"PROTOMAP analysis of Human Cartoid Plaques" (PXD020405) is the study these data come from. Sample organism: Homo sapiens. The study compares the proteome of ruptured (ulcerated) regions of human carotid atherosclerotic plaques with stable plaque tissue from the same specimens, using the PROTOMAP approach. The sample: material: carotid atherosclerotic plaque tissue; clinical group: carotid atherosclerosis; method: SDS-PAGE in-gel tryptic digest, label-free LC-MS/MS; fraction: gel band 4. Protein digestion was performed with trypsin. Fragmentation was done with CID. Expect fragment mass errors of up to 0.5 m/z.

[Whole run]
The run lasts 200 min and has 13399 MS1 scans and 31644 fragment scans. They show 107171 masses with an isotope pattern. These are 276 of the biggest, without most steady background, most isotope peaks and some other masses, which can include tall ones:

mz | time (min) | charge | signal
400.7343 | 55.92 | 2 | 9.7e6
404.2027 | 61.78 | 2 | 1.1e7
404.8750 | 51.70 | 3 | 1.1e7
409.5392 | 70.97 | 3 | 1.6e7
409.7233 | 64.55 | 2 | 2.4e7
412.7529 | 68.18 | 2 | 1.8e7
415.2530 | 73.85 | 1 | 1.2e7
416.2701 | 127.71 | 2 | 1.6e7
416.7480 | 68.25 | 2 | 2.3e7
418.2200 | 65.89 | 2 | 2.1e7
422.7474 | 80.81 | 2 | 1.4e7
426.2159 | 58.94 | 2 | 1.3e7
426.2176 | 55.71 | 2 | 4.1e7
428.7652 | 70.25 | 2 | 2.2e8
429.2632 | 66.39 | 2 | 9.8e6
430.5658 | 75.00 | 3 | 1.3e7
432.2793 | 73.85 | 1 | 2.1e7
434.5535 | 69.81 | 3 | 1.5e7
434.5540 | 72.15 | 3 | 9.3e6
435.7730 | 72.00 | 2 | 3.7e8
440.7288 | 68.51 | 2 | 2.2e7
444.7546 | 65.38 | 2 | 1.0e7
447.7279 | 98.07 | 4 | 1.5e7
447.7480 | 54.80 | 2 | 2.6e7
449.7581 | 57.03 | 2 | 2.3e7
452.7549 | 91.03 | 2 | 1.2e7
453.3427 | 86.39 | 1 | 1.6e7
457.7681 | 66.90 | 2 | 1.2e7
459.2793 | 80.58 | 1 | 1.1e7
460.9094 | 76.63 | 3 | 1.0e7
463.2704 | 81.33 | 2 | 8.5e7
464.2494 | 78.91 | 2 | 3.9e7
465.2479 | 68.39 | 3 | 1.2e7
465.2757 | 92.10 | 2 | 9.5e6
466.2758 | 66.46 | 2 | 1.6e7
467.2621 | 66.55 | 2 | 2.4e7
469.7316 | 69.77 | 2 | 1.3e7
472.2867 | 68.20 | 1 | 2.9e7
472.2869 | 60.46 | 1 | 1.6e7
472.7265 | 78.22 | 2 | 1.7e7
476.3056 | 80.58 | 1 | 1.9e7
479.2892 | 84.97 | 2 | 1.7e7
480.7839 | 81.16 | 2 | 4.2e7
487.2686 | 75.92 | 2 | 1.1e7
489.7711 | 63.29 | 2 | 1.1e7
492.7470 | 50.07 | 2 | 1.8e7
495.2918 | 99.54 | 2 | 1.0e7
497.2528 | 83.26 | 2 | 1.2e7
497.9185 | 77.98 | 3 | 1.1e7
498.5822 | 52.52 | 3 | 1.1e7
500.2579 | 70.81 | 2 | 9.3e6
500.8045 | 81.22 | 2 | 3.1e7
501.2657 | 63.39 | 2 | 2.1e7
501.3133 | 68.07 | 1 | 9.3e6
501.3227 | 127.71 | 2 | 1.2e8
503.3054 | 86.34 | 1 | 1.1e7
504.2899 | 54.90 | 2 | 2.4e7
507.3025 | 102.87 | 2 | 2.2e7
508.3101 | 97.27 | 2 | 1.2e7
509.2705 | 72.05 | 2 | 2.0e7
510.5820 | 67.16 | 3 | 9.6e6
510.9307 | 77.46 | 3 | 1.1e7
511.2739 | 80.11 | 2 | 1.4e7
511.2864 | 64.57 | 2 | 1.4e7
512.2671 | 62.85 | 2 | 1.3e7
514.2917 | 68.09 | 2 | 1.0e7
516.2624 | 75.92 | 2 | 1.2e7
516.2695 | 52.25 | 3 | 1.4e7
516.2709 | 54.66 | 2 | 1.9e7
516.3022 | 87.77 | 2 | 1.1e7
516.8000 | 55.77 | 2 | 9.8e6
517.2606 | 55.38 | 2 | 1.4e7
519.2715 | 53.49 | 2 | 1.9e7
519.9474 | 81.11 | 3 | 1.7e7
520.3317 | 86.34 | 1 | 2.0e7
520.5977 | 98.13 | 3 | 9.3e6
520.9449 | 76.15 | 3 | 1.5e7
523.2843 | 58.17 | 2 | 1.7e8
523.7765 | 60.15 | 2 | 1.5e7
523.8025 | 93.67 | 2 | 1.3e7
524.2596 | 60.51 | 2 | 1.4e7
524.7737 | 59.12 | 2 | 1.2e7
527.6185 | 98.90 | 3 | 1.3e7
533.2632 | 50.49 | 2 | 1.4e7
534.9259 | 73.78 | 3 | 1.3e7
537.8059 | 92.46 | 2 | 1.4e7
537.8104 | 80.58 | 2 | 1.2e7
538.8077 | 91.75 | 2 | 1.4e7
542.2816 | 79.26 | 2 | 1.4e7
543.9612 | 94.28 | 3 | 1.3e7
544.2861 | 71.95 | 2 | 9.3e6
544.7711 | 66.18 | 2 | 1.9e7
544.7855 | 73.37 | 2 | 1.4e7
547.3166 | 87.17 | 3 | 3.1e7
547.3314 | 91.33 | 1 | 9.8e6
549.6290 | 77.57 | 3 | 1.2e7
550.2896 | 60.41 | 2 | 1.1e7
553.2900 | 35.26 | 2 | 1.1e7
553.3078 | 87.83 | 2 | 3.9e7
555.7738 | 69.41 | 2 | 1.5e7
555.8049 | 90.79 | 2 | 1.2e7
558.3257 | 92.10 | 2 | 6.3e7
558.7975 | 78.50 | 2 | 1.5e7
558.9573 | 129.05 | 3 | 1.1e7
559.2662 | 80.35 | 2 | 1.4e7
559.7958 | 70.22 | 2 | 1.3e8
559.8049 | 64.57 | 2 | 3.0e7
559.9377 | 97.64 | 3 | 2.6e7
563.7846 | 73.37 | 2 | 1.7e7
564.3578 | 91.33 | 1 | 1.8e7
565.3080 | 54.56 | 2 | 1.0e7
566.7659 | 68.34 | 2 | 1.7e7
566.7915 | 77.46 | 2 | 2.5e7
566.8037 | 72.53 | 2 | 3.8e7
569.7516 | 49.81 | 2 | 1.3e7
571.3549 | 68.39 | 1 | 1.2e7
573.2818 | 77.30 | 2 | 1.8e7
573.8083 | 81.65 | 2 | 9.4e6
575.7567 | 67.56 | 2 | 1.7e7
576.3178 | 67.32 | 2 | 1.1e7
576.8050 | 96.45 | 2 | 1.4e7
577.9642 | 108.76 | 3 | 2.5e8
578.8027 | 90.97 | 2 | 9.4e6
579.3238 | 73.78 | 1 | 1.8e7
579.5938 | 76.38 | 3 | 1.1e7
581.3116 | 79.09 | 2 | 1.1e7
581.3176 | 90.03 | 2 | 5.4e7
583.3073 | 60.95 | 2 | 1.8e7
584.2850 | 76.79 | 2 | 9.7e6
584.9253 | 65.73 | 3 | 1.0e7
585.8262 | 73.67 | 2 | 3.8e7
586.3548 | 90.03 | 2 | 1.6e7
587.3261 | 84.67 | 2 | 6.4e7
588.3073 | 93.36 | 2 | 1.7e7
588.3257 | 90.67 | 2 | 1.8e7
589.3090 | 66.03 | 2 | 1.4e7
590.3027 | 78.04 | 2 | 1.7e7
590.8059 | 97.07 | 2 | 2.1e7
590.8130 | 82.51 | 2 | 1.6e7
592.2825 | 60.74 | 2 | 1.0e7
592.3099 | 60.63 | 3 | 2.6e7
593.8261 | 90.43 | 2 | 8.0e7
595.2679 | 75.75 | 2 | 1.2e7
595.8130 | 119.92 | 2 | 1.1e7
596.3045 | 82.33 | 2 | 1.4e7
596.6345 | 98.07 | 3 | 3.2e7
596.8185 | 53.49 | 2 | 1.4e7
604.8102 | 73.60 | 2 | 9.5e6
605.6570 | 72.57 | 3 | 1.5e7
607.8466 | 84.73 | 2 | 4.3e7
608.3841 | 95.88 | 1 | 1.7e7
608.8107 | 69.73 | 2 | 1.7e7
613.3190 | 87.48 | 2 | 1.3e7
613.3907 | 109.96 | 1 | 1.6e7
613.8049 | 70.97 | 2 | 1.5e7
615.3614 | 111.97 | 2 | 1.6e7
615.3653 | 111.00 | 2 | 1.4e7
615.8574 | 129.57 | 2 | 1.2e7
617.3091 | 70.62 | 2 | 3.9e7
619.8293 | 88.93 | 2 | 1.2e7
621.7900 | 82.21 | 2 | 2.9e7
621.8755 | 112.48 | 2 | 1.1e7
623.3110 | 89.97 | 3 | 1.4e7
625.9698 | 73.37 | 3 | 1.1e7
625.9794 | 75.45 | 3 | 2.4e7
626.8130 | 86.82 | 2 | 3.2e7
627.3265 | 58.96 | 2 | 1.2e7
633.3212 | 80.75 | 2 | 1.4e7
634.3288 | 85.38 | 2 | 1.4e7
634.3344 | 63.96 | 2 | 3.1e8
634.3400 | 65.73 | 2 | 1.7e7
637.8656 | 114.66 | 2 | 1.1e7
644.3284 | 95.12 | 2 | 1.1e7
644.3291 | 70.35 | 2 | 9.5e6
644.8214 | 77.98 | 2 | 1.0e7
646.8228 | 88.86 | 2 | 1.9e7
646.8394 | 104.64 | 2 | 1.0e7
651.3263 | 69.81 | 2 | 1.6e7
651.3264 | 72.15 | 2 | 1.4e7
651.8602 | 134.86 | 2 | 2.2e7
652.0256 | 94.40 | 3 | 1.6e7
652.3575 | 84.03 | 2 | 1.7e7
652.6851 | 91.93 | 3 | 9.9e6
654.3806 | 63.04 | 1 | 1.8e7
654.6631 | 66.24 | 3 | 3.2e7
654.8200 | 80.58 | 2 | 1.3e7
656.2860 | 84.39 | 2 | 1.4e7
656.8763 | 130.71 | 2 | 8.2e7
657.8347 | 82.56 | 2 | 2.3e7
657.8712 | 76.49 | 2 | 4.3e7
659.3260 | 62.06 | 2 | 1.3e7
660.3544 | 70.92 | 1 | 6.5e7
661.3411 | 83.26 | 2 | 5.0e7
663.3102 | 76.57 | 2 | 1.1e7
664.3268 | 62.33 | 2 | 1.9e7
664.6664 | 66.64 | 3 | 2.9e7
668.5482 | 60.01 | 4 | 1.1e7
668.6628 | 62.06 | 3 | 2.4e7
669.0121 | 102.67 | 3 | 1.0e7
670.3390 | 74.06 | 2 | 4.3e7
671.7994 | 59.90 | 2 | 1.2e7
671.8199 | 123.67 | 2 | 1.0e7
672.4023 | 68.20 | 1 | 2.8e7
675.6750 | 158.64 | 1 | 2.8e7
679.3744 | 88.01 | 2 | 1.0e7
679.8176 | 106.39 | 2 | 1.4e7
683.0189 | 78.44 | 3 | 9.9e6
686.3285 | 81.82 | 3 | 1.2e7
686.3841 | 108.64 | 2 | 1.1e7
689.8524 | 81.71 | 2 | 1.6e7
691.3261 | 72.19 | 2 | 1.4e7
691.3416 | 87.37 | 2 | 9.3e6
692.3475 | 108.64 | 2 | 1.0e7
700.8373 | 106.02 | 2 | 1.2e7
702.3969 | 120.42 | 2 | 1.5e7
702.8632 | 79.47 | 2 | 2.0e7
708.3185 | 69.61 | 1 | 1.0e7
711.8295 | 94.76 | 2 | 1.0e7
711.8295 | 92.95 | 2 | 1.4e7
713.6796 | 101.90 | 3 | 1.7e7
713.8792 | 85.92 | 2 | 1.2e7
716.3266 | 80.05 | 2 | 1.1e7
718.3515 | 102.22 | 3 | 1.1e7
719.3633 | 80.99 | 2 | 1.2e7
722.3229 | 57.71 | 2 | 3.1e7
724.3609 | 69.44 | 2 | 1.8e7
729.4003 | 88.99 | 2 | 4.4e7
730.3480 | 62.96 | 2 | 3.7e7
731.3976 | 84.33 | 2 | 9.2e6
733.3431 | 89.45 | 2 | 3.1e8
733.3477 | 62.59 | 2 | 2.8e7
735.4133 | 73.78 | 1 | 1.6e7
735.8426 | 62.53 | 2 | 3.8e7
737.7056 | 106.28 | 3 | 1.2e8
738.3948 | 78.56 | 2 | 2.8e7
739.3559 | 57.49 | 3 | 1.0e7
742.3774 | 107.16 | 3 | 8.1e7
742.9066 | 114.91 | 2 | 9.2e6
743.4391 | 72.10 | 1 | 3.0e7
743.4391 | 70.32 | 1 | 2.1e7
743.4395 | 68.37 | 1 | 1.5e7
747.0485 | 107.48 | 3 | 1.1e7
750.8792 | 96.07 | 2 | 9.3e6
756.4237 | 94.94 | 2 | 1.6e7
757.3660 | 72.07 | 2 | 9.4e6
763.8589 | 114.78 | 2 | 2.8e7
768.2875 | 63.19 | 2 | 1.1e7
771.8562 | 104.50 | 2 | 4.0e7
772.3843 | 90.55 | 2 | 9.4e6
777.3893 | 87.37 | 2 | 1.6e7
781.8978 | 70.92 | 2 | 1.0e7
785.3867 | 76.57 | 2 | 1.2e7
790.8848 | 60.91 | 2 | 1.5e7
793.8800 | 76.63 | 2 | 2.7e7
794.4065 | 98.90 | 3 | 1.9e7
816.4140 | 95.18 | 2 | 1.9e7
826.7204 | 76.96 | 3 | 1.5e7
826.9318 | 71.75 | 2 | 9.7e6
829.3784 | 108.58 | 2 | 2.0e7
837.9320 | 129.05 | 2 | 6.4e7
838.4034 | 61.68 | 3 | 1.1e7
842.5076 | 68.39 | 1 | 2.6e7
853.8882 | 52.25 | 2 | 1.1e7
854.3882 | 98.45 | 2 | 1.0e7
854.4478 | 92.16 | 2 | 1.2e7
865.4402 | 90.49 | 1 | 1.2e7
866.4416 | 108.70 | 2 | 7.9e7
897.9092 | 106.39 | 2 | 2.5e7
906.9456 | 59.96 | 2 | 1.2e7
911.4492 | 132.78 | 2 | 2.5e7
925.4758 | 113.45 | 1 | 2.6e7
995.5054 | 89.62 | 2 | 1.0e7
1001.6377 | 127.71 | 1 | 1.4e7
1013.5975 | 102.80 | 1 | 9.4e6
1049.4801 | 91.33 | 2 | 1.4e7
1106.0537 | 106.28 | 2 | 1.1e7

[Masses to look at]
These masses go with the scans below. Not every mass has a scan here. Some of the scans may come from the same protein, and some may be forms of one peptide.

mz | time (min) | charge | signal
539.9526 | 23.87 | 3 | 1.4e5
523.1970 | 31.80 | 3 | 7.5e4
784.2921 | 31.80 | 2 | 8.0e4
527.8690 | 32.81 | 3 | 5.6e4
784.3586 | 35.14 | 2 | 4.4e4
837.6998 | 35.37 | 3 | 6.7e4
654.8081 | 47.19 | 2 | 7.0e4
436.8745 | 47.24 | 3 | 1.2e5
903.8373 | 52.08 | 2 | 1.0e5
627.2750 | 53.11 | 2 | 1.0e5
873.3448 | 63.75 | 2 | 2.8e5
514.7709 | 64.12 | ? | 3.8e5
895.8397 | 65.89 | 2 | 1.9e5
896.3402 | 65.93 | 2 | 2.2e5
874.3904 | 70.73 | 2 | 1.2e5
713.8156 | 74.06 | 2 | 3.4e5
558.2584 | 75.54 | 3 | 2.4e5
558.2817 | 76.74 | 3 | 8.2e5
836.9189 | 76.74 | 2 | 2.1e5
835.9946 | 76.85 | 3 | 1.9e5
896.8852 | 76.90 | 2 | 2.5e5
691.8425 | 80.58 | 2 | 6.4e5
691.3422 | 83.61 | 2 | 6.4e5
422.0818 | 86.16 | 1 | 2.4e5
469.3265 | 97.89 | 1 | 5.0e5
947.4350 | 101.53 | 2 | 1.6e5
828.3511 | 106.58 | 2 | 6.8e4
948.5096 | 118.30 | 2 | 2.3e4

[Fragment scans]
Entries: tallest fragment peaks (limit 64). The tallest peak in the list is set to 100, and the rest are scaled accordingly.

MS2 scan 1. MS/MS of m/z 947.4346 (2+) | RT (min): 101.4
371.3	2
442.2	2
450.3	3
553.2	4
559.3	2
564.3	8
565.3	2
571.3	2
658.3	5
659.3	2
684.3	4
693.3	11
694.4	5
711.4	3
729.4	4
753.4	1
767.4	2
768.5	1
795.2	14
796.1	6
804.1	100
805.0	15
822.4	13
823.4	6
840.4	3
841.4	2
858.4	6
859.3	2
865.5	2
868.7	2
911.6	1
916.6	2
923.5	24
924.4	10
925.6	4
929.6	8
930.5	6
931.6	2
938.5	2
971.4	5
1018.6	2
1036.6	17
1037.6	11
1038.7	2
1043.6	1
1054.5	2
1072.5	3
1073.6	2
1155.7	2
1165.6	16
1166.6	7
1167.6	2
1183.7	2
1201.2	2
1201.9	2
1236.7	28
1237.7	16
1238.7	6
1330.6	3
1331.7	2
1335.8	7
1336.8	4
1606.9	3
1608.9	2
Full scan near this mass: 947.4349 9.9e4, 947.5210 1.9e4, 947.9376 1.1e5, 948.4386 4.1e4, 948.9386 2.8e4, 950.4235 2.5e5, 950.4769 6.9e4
Interpretation: TGEPC(pam)VAELTEENFQR (prob. 75%)
Source protein: ELKS/Rab6-interacting/CAST family member 1 (ERC1, Q8IUD2), if the peptide is right
Ion assignments: {"y3": 450.3, "b5": 559.3, "y4": 564.3, "y4 13C": 565.3, "b6": 658.3, "b6 13C": 659.3, "y5": 693.3, "y5 13C": 694.4, "b7-H2O": 711.4, "b7": 729.4, "y13++": 804.1, "y6": 822.4, "y6 13C": 823.4, "b8-H2O": 840.4, "b8-H2O 13C": 841.4, "b8": 858.4, "b8 13C": 859.3, "y14++": 868.7, "y7": 923.5, "y7 13C": 924.4, "b9": 971.4, "y8": 1036.6, "y8 13C": 1037.6, "b10-H2O": 1054.5, "b10": 1072.5, "b10 13C": 1073.6, "y9": 1165.6, "y9 13C": 1166.6, "b11-H2O": 1183.7, "y10": 1236.7, "y10 13C": 1237.7, "b12": 1330.6, "b12 13C": 1331.7, "y11": 1335.8, "y11 13C": 1336.8, "y13": 1606.9}

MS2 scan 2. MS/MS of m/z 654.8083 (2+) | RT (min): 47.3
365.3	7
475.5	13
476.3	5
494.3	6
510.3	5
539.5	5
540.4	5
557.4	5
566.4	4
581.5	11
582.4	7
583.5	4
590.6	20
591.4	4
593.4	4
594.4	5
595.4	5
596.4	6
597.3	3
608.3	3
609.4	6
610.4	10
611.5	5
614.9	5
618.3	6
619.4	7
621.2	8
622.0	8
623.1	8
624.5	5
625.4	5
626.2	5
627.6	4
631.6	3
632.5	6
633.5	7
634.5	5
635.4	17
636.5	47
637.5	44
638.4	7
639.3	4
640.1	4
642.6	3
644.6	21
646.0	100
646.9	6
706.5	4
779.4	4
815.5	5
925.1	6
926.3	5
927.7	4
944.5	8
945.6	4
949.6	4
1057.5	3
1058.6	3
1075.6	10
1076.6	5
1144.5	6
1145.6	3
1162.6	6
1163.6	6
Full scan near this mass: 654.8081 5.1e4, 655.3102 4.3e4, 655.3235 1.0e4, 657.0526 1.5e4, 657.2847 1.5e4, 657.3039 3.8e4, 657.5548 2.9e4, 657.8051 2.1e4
Interpretation: ETEGLRQ(deam)EMSK (prob. 90%)
Source protein: Apolipoprotein A-I (APOA1, P02647)
Ion assignments: {"y3": 365.3, "y8++": 475.5, "y4": 494.3, "y10-H2O++": 581.5, "y10++": 590.6, "p-H2O++": 646.0, "y6": 779.4, "b7": 815.5, "b8": 944.5, "b8 13C": 945.6, "b9-H2O": 1057.5, "b9-NH3": 1058.6, "b9": 1075.6, "b9 13C": 1076.6, "b10-H2O": 1144.5}

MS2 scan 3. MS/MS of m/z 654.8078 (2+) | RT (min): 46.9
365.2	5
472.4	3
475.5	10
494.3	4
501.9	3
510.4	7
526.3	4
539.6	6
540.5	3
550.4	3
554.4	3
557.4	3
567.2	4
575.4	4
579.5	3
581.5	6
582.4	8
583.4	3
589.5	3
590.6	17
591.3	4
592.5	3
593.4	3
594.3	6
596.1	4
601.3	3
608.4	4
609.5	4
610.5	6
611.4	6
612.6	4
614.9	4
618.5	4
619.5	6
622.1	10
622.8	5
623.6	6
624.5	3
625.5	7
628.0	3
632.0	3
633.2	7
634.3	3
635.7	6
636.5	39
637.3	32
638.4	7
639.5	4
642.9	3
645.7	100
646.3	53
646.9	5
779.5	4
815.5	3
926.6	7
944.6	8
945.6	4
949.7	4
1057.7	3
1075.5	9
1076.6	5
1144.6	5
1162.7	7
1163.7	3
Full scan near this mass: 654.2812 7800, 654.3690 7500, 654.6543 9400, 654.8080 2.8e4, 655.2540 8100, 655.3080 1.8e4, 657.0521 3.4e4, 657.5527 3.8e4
The same precursor as scan 2 and at about the same time. Shared peaks include that scan's b7, b8, b9, y3, y4, y6, y8++ and y10++.
Interpretation: ETEGLRQ(deam)EMSK (prob. 90%)
Source protein: Apolipoprotein A-I (APOA1, P02647)
Ion assignments: {"y3": 365.2, "y8++": 475.5, "y4": 494.3, "y10++": 590.6, "y5": 623.6, "y5 13C": 624.5, "p-H2O++": 645.7, "y6": 779.5, "b7": 815.5, "b8-H2O": 926.6, "b8": 944.6, "b8 13C": 945.6, "y8": 949.7, "b9-H2O": 1057.7, "b9": 1075.5, "b9 13C": 1076.6, "b10-H2O": 1144.6}

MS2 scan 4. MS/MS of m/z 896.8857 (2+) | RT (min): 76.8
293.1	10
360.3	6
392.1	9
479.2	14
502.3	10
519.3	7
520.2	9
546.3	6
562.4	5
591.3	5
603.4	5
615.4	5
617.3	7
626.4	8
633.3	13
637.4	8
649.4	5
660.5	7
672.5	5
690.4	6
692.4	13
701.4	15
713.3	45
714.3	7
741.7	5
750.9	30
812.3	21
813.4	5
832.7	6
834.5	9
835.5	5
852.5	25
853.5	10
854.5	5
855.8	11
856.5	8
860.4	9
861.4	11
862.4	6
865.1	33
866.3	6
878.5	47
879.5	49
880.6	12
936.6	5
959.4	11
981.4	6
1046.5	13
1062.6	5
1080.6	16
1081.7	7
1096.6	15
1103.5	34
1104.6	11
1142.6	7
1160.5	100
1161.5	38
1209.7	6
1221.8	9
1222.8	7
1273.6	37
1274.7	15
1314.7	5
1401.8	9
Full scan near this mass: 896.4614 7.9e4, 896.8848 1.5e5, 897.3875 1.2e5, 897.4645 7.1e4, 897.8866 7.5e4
Interpretation: YEVQLGGSM(ox)VSM(ox)SGC(cam)R (prob. 99%)
Source protein: Stabilin-1 (STAB1, Q9NY15)
Ion assignments: {"b2": 293.1, "y3 or b3": 392.1, "y4": 479.2, "b4-H2O": 502.3, "b4": 520.2, "b5-H2O": 615.4, "y5": 626.4, "b5": 633.3, "y12++": 637.4, "b6-H2O": 672.5, "b6": 690.4, "y13-H2O++": 692.4, "y13++": 701.4, "y6": 713.3, "y6 13C": 714.3, "y14++": 750.9, "y7": 812.3, "y7 13C": 813.4, "b8": 834.5, "b8 13C": 835.5, "y8": 959.4, "b9": 981.4, "y9": 1046.5, "b10-H2O": 1062.6, "b10": 1080.6, "b10 13C": 1081.7, "y10": 1103.5, "y10 13C": 1104.6, "y11-H2O": 1142.6, "y11": 1160.5, "y11 13C": 1161.5, "y12": 1273.6, "y12 13C": 1274.7, "b12": 1314.7, "y13 or b13": 1401.8}

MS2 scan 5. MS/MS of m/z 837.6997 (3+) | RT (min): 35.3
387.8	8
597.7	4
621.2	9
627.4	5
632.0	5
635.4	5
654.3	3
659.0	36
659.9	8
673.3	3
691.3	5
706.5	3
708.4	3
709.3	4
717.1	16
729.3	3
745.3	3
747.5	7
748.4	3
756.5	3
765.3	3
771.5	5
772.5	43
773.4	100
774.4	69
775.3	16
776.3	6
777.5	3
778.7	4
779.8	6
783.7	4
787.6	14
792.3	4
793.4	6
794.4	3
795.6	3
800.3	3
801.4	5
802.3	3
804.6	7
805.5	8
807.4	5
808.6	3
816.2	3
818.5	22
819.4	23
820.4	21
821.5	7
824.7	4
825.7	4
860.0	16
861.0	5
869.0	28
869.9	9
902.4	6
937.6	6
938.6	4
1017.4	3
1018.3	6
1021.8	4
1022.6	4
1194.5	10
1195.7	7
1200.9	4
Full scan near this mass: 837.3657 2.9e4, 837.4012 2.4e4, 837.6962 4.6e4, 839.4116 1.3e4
Interpretation: unidentified

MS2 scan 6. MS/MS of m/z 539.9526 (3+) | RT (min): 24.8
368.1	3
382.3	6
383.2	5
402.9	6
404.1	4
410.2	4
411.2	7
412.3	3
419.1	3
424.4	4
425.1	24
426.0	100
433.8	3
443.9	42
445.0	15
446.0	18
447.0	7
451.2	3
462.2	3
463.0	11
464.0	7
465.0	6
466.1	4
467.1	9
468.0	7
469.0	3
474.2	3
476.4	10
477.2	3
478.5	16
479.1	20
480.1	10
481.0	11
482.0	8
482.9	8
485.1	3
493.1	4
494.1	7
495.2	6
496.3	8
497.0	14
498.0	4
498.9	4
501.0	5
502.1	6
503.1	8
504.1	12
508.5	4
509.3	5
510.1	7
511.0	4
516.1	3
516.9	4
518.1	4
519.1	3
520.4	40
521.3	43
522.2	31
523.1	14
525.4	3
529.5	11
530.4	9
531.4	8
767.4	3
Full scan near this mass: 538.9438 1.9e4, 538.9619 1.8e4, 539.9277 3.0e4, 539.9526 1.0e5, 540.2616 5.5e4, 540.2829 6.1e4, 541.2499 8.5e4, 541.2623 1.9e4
Interpretation: unassigned

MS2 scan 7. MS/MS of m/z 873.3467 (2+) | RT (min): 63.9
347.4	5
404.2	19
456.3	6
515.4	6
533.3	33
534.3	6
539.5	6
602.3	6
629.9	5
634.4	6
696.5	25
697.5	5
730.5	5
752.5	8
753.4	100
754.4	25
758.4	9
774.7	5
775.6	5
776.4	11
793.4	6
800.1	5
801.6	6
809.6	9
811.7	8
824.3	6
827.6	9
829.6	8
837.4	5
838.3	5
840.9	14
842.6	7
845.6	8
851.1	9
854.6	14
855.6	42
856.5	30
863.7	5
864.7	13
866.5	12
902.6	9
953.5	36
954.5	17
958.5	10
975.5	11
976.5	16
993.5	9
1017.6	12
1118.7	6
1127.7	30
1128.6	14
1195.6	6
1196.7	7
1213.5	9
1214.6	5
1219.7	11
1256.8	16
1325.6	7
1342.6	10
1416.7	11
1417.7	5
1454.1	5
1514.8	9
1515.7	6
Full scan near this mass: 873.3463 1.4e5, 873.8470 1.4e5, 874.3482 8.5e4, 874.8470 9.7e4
Interpretation: AGNSC(cam)EC(pam)SLGYEGDGR (prob. 90%)
Source protein: Stabilin-1 (STAB1, Q9NY15)
Ion assignments: {"y3": 347.4, "y4": 404.2, "y5-H2O": 515.4, "y5": 533.3, "y5 13C": 534.3, "b6-NH3": 602.3, "y6": 696.5, "y6 13C": 697.5, "y13++": 752.5, "y7": 753.4, "y7 13C": 754.4, "b7-NH3": 776.4, "b7": 793.4, "y14++": 809.6, "p-H2O++": 864.7, "y8": 866.5, "y9": 953.5, "y9 13C": 954.5, "b9-H2O": 975.5, "b9-NH3": 976.5, "b9": 993.5, "y10": 1127.7, "y10 13C": 1128.6, "b11-H2O": 1195.6, "b11-NH3": 1196.7, "b11": 1213.5, "b11 13C": 1214.6, "y11": 1256.8, "b12-NH3": 1325.6, "b12": 1342.6, "y12": 1416.7, "y12 13C": 1417.7}

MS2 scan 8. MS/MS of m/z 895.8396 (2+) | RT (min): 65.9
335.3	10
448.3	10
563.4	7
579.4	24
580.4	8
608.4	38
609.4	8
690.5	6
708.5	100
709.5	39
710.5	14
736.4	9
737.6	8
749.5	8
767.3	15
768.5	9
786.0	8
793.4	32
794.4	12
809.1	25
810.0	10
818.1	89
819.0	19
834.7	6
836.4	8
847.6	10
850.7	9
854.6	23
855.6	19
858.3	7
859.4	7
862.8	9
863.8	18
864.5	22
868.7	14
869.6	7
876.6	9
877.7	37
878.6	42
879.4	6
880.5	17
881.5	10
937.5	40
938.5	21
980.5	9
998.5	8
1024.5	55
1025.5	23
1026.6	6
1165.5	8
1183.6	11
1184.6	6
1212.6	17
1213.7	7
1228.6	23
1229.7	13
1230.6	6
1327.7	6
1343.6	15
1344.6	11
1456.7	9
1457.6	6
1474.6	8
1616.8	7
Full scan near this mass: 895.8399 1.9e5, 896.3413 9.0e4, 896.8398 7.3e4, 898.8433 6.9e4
Interpretation: GVC(cam)M(ox)DGMSGSGQC(cam)LC(cam)R (prob. 55%) or GVC(cam)MDGM(ox)SGSGQC(cam)LC(cam)R (prob. 40%)
The fragments leave the site open.
Source protein: Stabilin-1 (STAB1, Q9NY15)
Ion assignments under the best match: {"y2": 335.3, "y3": 448.3, "b5": 579.4, "b5 13C": 580.4, "y4": 608.4, "y4 13C": 609.4, "y5": 736.4, "b7-H2O": 749.5, "b7": 767.3, "b7 13C": 768.5, "y6": 793.4, "y6 13C": 794.4, "y14++": 818.1, "b8-H2O": 836.4, "y7": 880.5, "y7 13C": 881.5, "y8": 937.5, "y8 13C": 938.5, "b10-H2O": 980.5, "b10": 998.5, "y9": 1024.5, "y9 13C": 1025.5, "b12-H2O": 1165.5, "b12": 1183.6, "b12 13C": 1184.6, "y11": 1212.6, "y11 13C": 1213.7, "y12": 1327.7, "b13": 1343.6, "b13 13C": 1344.6, "b14": 1456.7, "y13": 1474.6}

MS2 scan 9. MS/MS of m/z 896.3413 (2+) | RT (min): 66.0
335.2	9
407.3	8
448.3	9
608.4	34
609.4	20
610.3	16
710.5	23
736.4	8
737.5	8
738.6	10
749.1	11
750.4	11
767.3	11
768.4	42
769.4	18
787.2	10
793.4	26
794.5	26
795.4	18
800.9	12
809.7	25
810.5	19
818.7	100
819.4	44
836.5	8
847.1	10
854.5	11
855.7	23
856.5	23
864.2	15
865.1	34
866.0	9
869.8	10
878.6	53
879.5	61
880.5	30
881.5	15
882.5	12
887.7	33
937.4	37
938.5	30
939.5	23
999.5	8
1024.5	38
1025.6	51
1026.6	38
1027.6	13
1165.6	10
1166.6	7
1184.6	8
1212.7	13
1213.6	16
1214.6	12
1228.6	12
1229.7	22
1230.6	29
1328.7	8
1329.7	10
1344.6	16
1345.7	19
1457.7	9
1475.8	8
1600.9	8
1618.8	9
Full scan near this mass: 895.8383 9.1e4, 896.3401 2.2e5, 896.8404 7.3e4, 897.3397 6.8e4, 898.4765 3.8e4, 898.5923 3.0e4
Interpretation: GVC(cam)M(ox)DGMSGSGQC(cam)LC(cam)R isolated at M+1 (prob. 60%) or GVC(cam)MDGM(ox)SGSGQC(cam)LC(cam)R isolated at M+1 (prob. 35%)
The fragments leave the site open.
Source protein: Stabilin-1 (STAB1, Q9NY15)
Ion assignments under the best match: {"y2": 335.2, "y3": 448.3, "y4": 608.4, "y5": 736.4, "b7": 767.3, "y6": 793.4, "y8": 937.4, "y9": 1024.5}

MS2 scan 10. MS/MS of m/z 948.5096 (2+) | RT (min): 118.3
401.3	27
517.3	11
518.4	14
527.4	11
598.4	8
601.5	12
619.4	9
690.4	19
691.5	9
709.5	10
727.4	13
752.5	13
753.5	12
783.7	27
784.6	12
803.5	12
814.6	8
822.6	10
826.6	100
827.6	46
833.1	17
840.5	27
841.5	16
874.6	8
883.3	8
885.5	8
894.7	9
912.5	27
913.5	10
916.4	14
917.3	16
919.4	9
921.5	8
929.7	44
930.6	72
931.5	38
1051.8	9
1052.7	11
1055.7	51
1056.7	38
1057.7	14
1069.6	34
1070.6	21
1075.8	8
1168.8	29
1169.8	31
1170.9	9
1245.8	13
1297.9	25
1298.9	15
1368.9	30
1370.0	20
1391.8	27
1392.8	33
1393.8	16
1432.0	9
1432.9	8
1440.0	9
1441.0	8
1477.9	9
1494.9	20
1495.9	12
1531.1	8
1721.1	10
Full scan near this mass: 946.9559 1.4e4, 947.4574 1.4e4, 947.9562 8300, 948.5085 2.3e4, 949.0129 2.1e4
Interpretation: GPITSAAELNDPQSILLR isolated at M+1 (prob. 85%)
Source protein: Endoglin (ENG, P17813)
Ion assignments: {"y3": 401.3, "b6": 527.4, "b7": 598.4, "y5": 601.5, "b8-H2O": 709.5, "b8": 727.4, "y15++": 814.6, "b9-H2O": 822.6, "y7": 826.6, "y7 13C": 827.6, "b9": 840.5, "b9 13C": 841.5, "y9": 1055.7, "y9 13C": 1056.7, "b11": 1069.6, "b11 13C": 1070.6, "y10": 1168.8, "y11": 1297.9, "y11 13C": 1298.9, "y12": 1368.9, "y12 13C": 1370.0, "y13": 1440.0, "y13 13C": 1441.0, "b15-NH3": 1477.9, "b15": 1494.9, "b15 13C": 1495.9, "b17": 1721.1}

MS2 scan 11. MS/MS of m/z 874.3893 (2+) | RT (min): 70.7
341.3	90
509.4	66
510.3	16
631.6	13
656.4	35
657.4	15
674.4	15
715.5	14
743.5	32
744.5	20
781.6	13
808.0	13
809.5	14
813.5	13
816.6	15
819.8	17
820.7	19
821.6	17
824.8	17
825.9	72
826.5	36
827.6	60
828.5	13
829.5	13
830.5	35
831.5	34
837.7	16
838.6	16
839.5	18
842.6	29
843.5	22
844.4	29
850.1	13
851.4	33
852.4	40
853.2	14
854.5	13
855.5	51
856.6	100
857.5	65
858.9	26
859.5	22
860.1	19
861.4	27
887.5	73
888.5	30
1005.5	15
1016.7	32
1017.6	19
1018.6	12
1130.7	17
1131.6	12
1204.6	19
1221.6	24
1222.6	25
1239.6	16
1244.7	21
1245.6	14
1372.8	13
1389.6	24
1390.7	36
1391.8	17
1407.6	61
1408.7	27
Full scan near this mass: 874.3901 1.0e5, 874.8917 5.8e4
Interpretation: VSDSDNNEGSSFPAPPK (prob. 99%)
Source protein: Isoform FYB-130 of FYN-binding protein 1 (FYB1, O15117-2)
Ion assignments: {"y3": 341.3, "y5": 509.4, "y5 13C": 510.3, "y6": 656.4, "y6 13C": 657.4, "y7": 743.5, "y7 13C": 744.5, "y15++": 781.6, "y8-NH3": 813.5, "y8": 830.5, "b8-NH3": 844.4, "b8": 861.4, "y9": 887.5, "y9 13C": 888.5, "b10": 1005.5, "y10": 1016.7, "y10 13C": 1017.6, "y11": 1130.7, "y11 13C": 1131.6, "b12-H2O": 1221.6, "b12-NH3": 1222.6, "b12": 1239.6, "y12": 1244.7, "y12 13C": 1245.6, "b14-H2O": 1389.6, "b14": 1407.6, "b14 13C": 1408.7}

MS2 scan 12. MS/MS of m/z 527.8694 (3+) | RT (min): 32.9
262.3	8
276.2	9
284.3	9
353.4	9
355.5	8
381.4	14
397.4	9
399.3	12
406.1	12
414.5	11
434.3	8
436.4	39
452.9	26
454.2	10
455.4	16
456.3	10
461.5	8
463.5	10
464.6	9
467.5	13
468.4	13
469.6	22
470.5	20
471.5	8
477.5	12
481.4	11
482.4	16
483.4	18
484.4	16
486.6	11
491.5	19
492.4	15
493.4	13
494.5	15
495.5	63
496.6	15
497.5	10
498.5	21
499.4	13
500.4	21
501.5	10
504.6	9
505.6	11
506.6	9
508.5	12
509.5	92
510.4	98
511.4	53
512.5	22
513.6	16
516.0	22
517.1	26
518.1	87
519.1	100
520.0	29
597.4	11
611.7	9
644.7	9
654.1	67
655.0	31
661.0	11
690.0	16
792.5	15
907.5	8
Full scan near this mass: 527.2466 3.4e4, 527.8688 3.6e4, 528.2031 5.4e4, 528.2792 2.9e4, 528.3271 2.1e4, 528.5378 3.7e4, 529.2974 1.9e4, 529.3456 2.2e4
Interpretation: no reliable match

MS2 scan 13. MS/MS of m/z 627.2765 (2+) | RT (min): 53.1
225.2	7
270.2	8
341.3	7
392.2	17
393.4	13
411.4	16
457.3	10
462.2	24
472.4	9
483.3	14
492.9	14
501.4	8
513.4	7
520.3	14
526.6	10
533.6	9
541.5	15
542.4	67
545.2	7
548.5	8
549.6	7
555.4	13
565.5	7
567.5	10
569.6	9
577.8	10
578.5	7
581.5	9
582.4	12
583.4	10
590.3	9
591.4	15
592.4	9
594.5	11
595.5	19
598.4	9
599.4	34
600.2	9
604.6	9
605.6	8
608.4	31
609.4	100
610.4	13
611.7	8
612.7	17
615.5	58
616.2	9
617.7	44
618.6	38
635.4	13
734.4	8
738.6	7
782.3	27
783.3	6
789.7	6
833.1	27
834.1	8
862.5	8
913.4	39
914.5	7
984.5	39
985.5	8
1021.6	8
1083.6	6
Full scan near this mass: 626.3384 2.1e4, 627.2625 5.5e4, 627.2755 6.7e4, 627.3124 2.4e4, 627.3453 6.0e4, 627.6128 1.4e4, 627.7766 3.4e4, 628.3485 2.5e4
Interpretation: VAVAMM(ox)DQGC(cam)R (prob. 98%)
Source protein: Stabilin-1 (STAB1, Q9NY15)
Ion assignments: {"b3": 270.2, "b4": 341.3, "y3": 392.2, "y7++": 457.3, "b5": 472.4, "y8++": 492.9, "y4": 520.3, "y9++": 542.4, "y10++": 577.8, "a6": 591.4, "y5": 635.4, "b7": 734.4, "y6": 782.3, "y6 13C": 783.3, "b8": 862.5, "y7": 913.4, "y7 13C": 914.5, "y8": 984.5, "y8 13C": 985.5, "y9": 1083.6}

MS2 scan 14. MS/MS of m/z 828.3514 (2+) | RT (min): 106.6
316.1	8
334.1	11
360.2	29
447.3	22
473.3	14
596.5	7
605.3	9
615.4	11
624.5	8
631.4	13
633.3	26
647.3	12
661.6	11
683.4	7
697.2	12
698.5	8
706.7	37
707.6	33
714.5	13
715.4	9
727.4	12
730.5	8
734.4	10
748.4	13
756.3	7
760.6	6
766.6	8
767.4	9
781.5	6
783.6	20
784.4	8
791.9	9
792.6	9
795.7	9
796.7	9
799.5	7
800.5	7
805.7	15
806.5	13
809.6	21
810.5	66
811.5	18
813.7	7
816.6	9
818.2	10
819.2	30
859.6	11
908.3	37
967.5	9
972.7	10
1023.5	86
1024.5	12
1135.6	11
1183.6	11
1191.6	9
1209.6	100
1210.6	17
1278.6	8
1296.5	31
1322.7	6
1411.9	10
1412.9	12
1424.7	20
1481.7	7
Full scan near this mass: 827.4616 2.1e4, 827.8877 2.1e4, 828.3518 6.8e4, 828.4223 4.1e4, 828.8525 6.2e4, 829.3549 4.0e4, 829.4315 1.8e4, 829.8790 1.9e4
Interpretation: DSMIWDC(pam)TC(cam)IGAGR (prob. 75%)
Source protein: Fibronectin (FN1, P02751), if the peptide is right
Ion assignments: {"b3-H2O": 316.1, "b3": 334.1, "y4": 360.2, "b4": 447.3, "y5": 473.3, "y10-H2O++": 596.5, "a5 or y10++": 605.3, "b5-H2O or y6-H2O": 615.4, "b5 or y6": 633.3, "y12++": 727.4, "b6-H2O": 730.5, "y7": 734.4, "b6": 748.4, "p-H2O++": 819.2, "y8": 908.3, "y9": 1023.5, "y9 13C": 1024.5, "b9": 1183.6, "y10-H2O": 1191.6, "y10": 1209.6, "y10 13C": 1210.6, "b10-H2O": 1278.6, "b10": 1296.5, "y11": 1322.7, "b12": 1424.7, "b13": 1481.7}

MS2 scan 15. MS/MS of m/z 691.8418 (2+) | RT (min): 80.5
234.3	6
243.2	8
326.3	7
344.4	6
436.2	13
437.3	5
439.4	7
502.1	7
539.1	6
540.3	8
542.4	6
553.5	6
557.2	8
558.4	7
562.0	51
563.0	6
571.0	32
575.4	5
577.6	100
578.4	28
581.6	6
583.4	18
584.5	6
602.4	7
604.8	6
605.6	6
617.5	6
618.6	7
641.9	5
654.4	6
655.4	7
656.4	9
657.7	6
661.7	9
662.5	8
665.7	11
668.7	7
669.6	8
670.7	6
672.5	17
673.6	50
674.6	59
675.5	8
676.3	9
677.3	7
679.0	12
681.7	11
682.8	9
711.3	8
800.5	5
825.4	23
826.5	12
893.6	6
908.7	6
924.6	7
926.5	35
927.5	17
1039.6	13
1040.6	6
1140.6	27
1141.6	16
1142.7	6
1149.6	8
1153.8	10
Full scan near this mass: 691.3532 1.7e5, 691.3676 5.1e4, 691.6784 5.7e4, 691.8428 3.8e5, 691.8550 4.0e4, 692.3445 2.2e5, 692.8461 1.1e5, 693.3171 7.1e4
Interpretation: LETLTNQFSDSK (prob. 99%)
Source protein: ELKS/Rab6-interacting/CAST family member 1 (ERC1, Q8IUD2)
Ion assignments: {"y2": 234.3, "b2": 243.2, "b3-H2O": 326.3, "b3": 344.4, "y4": 436.2, "b4-H2O": 439.4, "b5-H2O": 540.3, "b5": 558.4, "y10-H2O++": 562.0, "y10++": 571.0, "y5": 583.4, "y5 13C": 584.5, "b6-H2O": 654.4, "b6-NH3": 655.4, "b6": 672.5, "y6": 711.3, "b7": 800.5, "y7": 825.4, "y7 13C": 826.5, "y8": 926.5, "y8 13C": 927.5, "y9": 1039.6, "y9 13C": 1040.6, "y10": 1140.6, "y10 13C": 1141.6, "b10": 1149.6}

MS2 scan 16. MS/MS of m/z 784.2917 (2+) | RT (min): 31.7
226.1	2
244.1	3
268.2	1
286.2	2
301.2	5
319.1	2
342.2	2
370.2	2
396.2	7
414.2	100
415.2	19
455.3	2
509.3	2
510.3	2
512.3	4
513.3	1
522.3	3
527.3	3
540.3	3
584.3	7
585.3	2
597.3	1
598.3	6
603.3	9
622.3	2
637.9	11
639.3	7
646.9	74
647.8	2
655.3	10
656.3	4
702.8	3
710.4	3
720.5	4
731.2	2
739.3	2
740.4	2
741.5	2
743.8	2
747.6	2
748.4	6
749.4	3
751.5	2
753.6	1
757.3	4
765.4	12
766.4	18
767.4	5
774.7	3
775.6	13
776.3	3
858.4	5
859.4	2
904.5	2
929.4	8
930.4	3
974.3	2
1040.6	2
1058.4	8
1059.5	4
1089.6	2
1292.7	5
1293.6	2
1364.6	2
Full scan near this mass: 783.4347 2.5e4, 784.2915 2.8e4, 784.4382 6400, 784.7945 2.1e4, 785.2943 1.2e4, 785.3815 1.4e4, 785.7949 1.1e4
Interpretation: C(cam)DPHEATC(cam)YDDGK (prob. 99%)
Source protein: Fibronectin (FN1, P02751)
Ion assignments: {"y3-H2O": 301.2, "y5": 597.3, "y10++": 598.3, "y11-H2O++": 637.9, "b5": 639.3, "y11++": 646.9, "b6": 710.4, "y6-H2O": 739.3, "y6-NH3": 740.4, "y6": 757.3, "p-H2O++": 775.6, "y7": 858.4, "y7 13C": 859.4, "y8": 929.4, "y8 13C": 930.4, "y9": 1058.4, "y9 13C": 1059.5, "y11": 1292.7, "y11 13C": 1293.6, "b11": 1364.6}

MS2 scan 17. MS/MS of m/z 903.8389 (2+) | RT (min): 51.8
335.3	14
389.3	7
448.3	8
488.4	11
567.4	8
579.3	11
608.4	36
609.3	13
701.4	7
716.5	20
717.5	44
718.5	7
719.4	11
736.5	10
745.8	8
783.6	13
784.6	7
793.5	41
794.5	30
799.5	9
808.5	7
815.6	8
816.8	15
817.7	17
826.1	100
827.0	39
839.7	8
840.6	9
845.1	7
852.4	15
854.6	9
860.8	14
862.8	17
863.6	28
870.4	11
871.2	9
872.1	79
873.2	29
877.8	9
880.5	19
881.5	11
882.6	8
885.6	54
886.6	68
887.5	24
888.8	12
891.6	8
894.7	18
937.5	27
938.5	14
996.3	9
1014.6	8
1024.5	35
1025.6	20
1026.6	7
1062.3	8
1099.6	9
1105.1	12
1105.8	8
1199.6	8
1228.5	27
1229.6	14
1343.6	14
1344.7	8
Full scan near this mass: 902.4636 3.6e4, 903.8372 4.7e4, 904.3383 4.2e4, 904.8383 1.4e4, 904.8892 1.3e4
Interpretation: GVC(cam)M(ox)DGM(ox)SGSGQC(cam)LC(cam)R (prob. 99%)
Source protein: Stabilin-1 (STAB1, Q9NY15)
Ion assignments: {"y2": 335.3, "y3": 448.3, "b5": 579.3, "y4": 608.4, "y4 13C": 609.3, "y5-NH3": 719.4, "y5": 736.5, "y13++": 745.8, "y6": 793.5, "y14++": 826.1, "b8-H2O": 852.4, "b8": 870.4, "y7": 880.5, "y7 13C": 881.5, "y8": 937.5, "y8 13C": 938.5, "b10": 1014.6, "y9": 1024.5, "y9 13C": 1025.6, "b12": 1199.6, "y11": 1228.5, "y11 13C": 1229.6, "y12": 1343.6, "y12 13C": 1344.7}

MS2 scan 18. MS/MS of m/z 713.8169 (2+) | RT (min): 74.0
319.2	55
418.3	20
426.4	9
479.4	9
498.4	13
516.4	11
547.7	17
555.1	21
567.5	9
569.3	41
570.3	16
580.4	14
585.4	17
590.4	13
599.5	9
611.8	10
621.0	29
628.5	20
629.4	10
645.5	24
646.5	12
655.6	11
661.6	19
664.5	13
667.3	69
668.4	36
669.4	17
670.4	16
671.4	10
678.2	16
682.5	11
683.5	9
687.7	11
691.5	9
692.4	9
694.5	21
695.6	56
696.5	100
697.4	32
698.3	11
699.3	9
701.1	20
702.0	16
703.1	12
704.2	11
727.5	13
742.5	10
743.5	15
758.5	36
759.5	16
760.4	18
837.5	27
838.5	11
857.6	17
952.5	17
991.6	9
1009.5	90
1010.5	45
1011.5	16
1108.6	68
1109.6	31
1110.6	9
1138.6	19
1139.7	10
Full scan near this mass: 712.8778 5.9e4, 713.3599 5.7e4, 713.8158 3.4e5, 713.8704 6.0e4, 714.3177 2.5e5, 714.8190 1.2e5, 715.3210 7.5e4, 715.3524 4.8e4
Interpretation: NGFVGDGISTC(cam)N(deam)GK (prob. 85%)
Source protein: Stabilin-1 (STAB1, Q9NY15)
Ion assignments: {"y3 or b3": 319.2, "b4": 418.3, "y4": 479.4, "y11++": 555.1, "y5": 580.4, "b6": 590.4, "y12++": 628.5, "y6": 667.3, "y6 13C": 668.4, "b8-H2O": 742.5, "b8": 760.4, "y8": 837.5, "y8 13C": 838.5, "y9": 952.5, "y10": 1009.5, "y10 13C": 1010.5, "y11": 1108.6, "y11 13C": 1109.6}

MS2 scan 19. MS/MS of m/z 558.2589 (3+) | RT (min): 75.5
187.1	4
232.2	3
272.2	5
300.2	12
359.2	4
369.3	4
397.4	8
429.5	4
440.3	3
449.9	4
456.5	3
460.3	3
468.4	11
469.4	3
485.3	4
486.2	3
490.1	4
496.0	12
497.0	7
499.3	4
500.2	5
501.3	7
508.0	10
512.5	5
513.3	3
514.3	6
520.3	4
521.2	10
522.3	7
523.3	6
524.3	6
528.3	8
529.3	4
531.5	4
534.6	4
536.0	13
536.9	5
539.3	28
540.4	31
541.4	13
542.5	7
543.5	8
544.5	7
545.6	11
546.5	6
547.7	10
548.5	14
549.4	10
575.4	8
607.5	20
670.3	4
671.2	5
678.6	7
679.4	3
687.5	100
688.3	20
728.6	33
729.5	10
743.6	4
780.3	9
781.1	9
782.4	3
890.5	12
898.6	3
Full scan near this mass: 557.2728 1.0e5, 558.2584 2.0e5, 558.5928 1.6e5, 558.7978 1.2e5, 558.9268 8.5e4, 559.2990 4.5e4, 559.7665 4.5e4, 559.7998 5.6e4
Interpretation: GEEIYSM(ox)DEGIRTR isolated at M+1 (prob. 25%)
Source protein: Importin-9 (IPO9, Q96P70), if the peptide is right
Ion assignments: {"b2": 187.1, "y12+++": 496.0, "b9++": 536.0, "y13+++": 539.3, "y9++": 540.4, "y4": 545.6, "y12++": 743.6}

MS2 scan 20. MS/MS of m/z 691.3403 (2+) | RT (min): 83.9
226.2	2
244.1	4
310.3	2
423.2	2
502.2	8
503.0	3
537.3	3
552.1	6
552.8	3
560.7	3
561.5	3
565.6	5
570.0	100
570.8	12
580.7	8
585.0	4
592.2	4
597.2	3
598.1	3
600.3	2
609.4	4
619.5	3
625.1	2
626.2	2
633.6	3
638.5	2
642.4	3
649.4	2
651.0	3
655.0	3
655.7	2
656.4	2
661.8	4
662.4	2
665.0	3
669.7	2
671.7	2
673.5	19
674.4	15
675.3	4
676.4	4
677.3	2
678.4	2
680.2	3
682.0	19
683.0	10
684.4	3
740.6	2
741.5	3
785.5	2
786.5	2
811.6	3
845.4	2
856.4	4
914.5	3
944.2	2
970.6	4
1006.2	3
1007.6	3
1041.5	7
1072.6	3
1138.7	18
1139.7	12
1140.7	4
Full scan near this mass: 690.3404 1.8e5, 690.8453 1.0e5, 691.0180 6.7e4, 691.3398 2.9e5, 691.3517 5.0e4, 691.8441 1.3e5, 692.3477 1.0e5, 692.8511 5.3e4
Interpretation: DQPQQTFNIYK (prob. 99%)
Source protein: Stabilin-1 (STAB1, Q9NY15)
Ion assignments: {"b2-H2O": 226.2, "b2": 244.1, "y2": 310.3, "y3": 423.2, "y4": 537.3, "y9++": 570.0, "b5": 597.2, "p-H2O++": 682.0, "y5": 684.4, "y6": 785.5, "b7": 845.4, "y8": 1041.5, "b9": 1072.6, "y9": 1138.7, "y9 13C": 1139.7}

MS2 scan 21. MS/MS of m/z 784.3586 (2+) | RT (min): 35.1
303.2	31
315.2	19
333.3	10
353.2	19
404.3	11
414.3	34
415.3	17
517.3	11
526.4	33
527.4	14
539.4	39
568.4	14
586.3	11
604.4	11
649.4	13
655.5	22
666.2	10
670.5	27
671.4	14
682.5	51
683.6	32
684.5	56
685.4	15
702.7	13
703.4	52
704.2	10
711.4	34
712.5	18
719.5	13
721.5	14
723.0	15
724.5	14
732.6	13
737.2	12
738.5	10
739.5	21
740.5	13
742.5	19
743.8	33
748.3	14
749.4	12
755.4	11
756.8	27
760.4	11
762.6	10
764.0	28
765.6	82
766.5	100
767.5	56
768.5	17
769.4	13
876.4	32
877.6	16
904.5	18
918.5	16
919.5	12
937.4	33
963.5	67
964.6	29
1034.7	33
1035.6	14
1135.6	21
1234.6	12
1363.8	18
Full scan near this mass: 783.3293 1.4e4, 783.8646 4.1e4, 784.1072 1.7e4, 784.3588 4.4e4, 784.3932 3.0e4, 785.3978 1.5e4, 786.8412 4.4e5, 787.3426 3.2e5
Interpretation: AEGSSTASSGSQLAEGK isolated at M+1 (prob. 90%)
Source protein: Constitutive coactivator of PPAR-gamma-like protein 1 (FAM120A, Q9NZB2)
Ion assignments: {"y3-H2O": 315.2, "y3": 333.3, "y4": 404.3, "b5-H2O": 414.3, "y5": 517.3, "y12++": 568.4, "b7-H2O": 586.3, "b7": 604.4, "y14++": 655.5, "y7": 732.6, "y16++": 748.3, "b9-H2O": 760.4, "y9": 876.4, "y9 13C": 877.6, "b11-H2O": 904.5, "y10": 963.5, "y10 13C": 964.6, "y11": 1034.7, "y11 13C": 1035.6, "y12": 1135.6, "b14": 1234.6, "b15": 1363.8}

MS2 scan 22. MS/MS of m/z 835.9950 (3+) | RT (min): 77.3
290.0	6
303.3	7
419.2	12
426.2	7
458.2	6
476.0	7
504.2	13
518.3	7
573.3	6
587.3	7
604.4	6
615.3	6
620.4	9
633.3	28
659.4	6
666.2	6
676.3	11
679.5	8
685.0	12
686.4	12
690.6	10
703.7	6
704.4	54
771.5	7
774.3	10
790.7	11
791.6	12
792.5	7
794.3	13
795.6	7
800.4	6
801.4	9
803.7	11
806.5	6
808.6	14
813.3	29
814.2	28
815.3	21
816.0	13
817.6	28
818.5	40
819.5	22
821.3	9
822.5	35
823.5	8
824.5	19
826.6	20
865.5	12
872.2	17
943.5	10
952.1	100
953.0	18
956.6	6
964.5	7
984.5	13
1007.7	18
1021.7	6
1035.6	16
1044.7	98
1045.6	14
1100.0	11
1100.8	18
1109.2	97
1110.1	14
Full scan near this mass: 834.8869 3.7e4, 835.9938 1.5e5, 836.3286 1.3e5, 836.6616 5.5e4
Interpretation: unassigned

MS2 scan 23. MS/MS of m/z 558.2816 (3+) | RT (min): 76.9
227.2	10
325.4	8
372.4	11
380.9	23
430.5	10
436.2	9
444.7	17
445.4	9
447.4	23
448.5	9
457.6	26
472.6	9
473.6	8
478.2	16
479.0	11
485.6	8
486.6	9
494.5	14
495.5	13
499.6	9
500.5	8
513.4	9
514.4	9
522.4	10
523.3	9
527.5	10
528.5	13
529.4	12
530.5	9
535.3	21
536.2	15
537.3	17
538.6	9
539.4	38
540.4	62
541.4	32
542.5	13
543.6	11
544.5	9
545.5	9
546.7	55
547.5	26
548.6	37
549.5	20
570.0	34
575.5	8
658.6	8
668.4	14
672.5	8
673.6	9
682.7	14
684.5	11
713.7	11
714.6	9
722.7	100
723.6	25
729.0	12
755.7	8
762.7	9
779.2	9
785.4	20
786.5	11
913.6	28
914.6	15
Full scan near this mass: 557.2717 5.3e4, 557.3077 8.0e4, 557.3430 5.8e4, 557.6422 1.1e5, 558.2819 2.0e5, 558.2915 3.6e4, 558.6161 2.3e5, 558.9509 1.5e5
Against scan 20, the neutral mass is about 291.16 Da heavier. Recurring here: that scan's y4, y5, y6 and y9++. Moved by the same mass: that scan's b2 to 535.3 (b4 here).
Interpretation: YKDQPQQTFNIYK (prob. 99%)
Source protein: Stabilin-1 (STAB1, Q9NY15)
Ion assignments: {"b6++": 380.9, "b7++": 444.7, "y7++": 457.6, "b4": 535.3, "y4": 537.3, "y9++": 570.0, "y5": 684.5, "y12++": 755.7, "y6": 785.4, "y6 13C": 786.5, "y7": 913.6, "y7 13C": 914.6}

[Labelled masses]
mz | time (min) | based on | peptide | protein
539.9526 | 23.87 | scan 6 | no label | -
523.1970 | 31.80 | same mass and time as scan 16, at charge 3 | C(cam)DPHEATC(cam)YDDGK | FN1
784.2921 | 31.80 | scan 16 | C(cam)DPHEATC(cam)YDDGK | FN1
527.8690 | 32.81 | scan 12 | no label | -
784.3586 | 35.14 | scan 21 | AEGSSTASSGSQLAEGK isolated at M+1 | FAM120A
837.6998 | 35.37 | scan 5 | no label | -
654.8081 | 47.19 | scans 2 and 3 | ETEGLRQ(deam)EMSK | APOA1
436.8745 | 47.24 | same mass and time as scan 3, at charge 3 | ETEGLRQ(deam)EMSK | APOA1
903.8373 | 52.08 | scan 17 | GVC(cam)M(ox)DGM(ox)SGSGQC(cam)LC(cam)R | STAB1
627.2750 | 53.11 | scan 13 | VAVAMM(ox)DQGC(cam)R | STAB1
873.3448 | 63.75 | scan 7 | AGNSC(cam)EC(pam)SLGYEGDGR | STAB1
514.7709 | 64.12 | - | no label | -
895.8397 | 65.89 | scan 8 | GVC(cam)M(ox)DGMSGSGQC(cam)LC(cam)R (site uncertain) | STAB1
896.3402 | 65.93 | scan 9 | GVC(cam)M(ox)DGMSGSGQC(cam)LC(cam)R isolated at M+1 (site uncertain) | STAB1
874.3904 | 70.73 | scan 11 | VSDSDNNEGSSFPAPPK | FYB1
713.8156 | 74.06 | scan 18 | NGFVGDGISTC(cam)N(deam)GK | STAB1
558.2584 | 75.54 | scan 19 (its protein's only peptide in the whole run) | GEEIYSM(ox)DEGIRTR isolated at M+1 (only a guess) | IPO9, if the peptide is right (rests on one peptide)
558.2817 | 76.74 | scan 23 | YKDQPQQTFNIYK | STAB1
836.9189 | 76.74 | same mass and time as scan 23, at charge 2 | YKDQPQQTFNIYK | STAB1
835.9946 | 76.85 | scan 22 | no label | -
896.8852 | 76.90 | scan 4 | YEVQLGGSM(ox)VSM(ox)SGC(cam)R | STAB1
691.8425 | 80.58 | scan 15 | LETLTNQFSDSK | ERC1
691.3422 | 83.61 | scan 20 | DQPQQTFNIYK | STAB1
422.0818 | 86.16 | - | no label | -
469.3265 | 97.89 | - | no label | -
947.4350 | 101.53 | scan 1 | TGEPC(pam)VAELTEENFQR (uncertain) | ERC1, if the peptide is right
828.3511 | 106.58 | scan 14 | DSMIWDC(pam)TC(cam)IGAGR (uncertain) | FN1, if the peptide is right
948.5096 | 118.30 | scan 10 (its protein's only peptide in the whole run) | GPITSAAELNDPQSILLR isolated at M+1 | ENG (rests on one peptide)

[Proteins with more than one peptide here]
- Scans 4, 7, 8, 9, 13, 17, 18, 20 and 23: 7 peptides of Stabilin-1 (STAB1, Q9NY15). These scans cover residues 73-88, 378-388, 465-477, 1983-1998, 2072-2087 and 2311-2324 of its 2570 residues.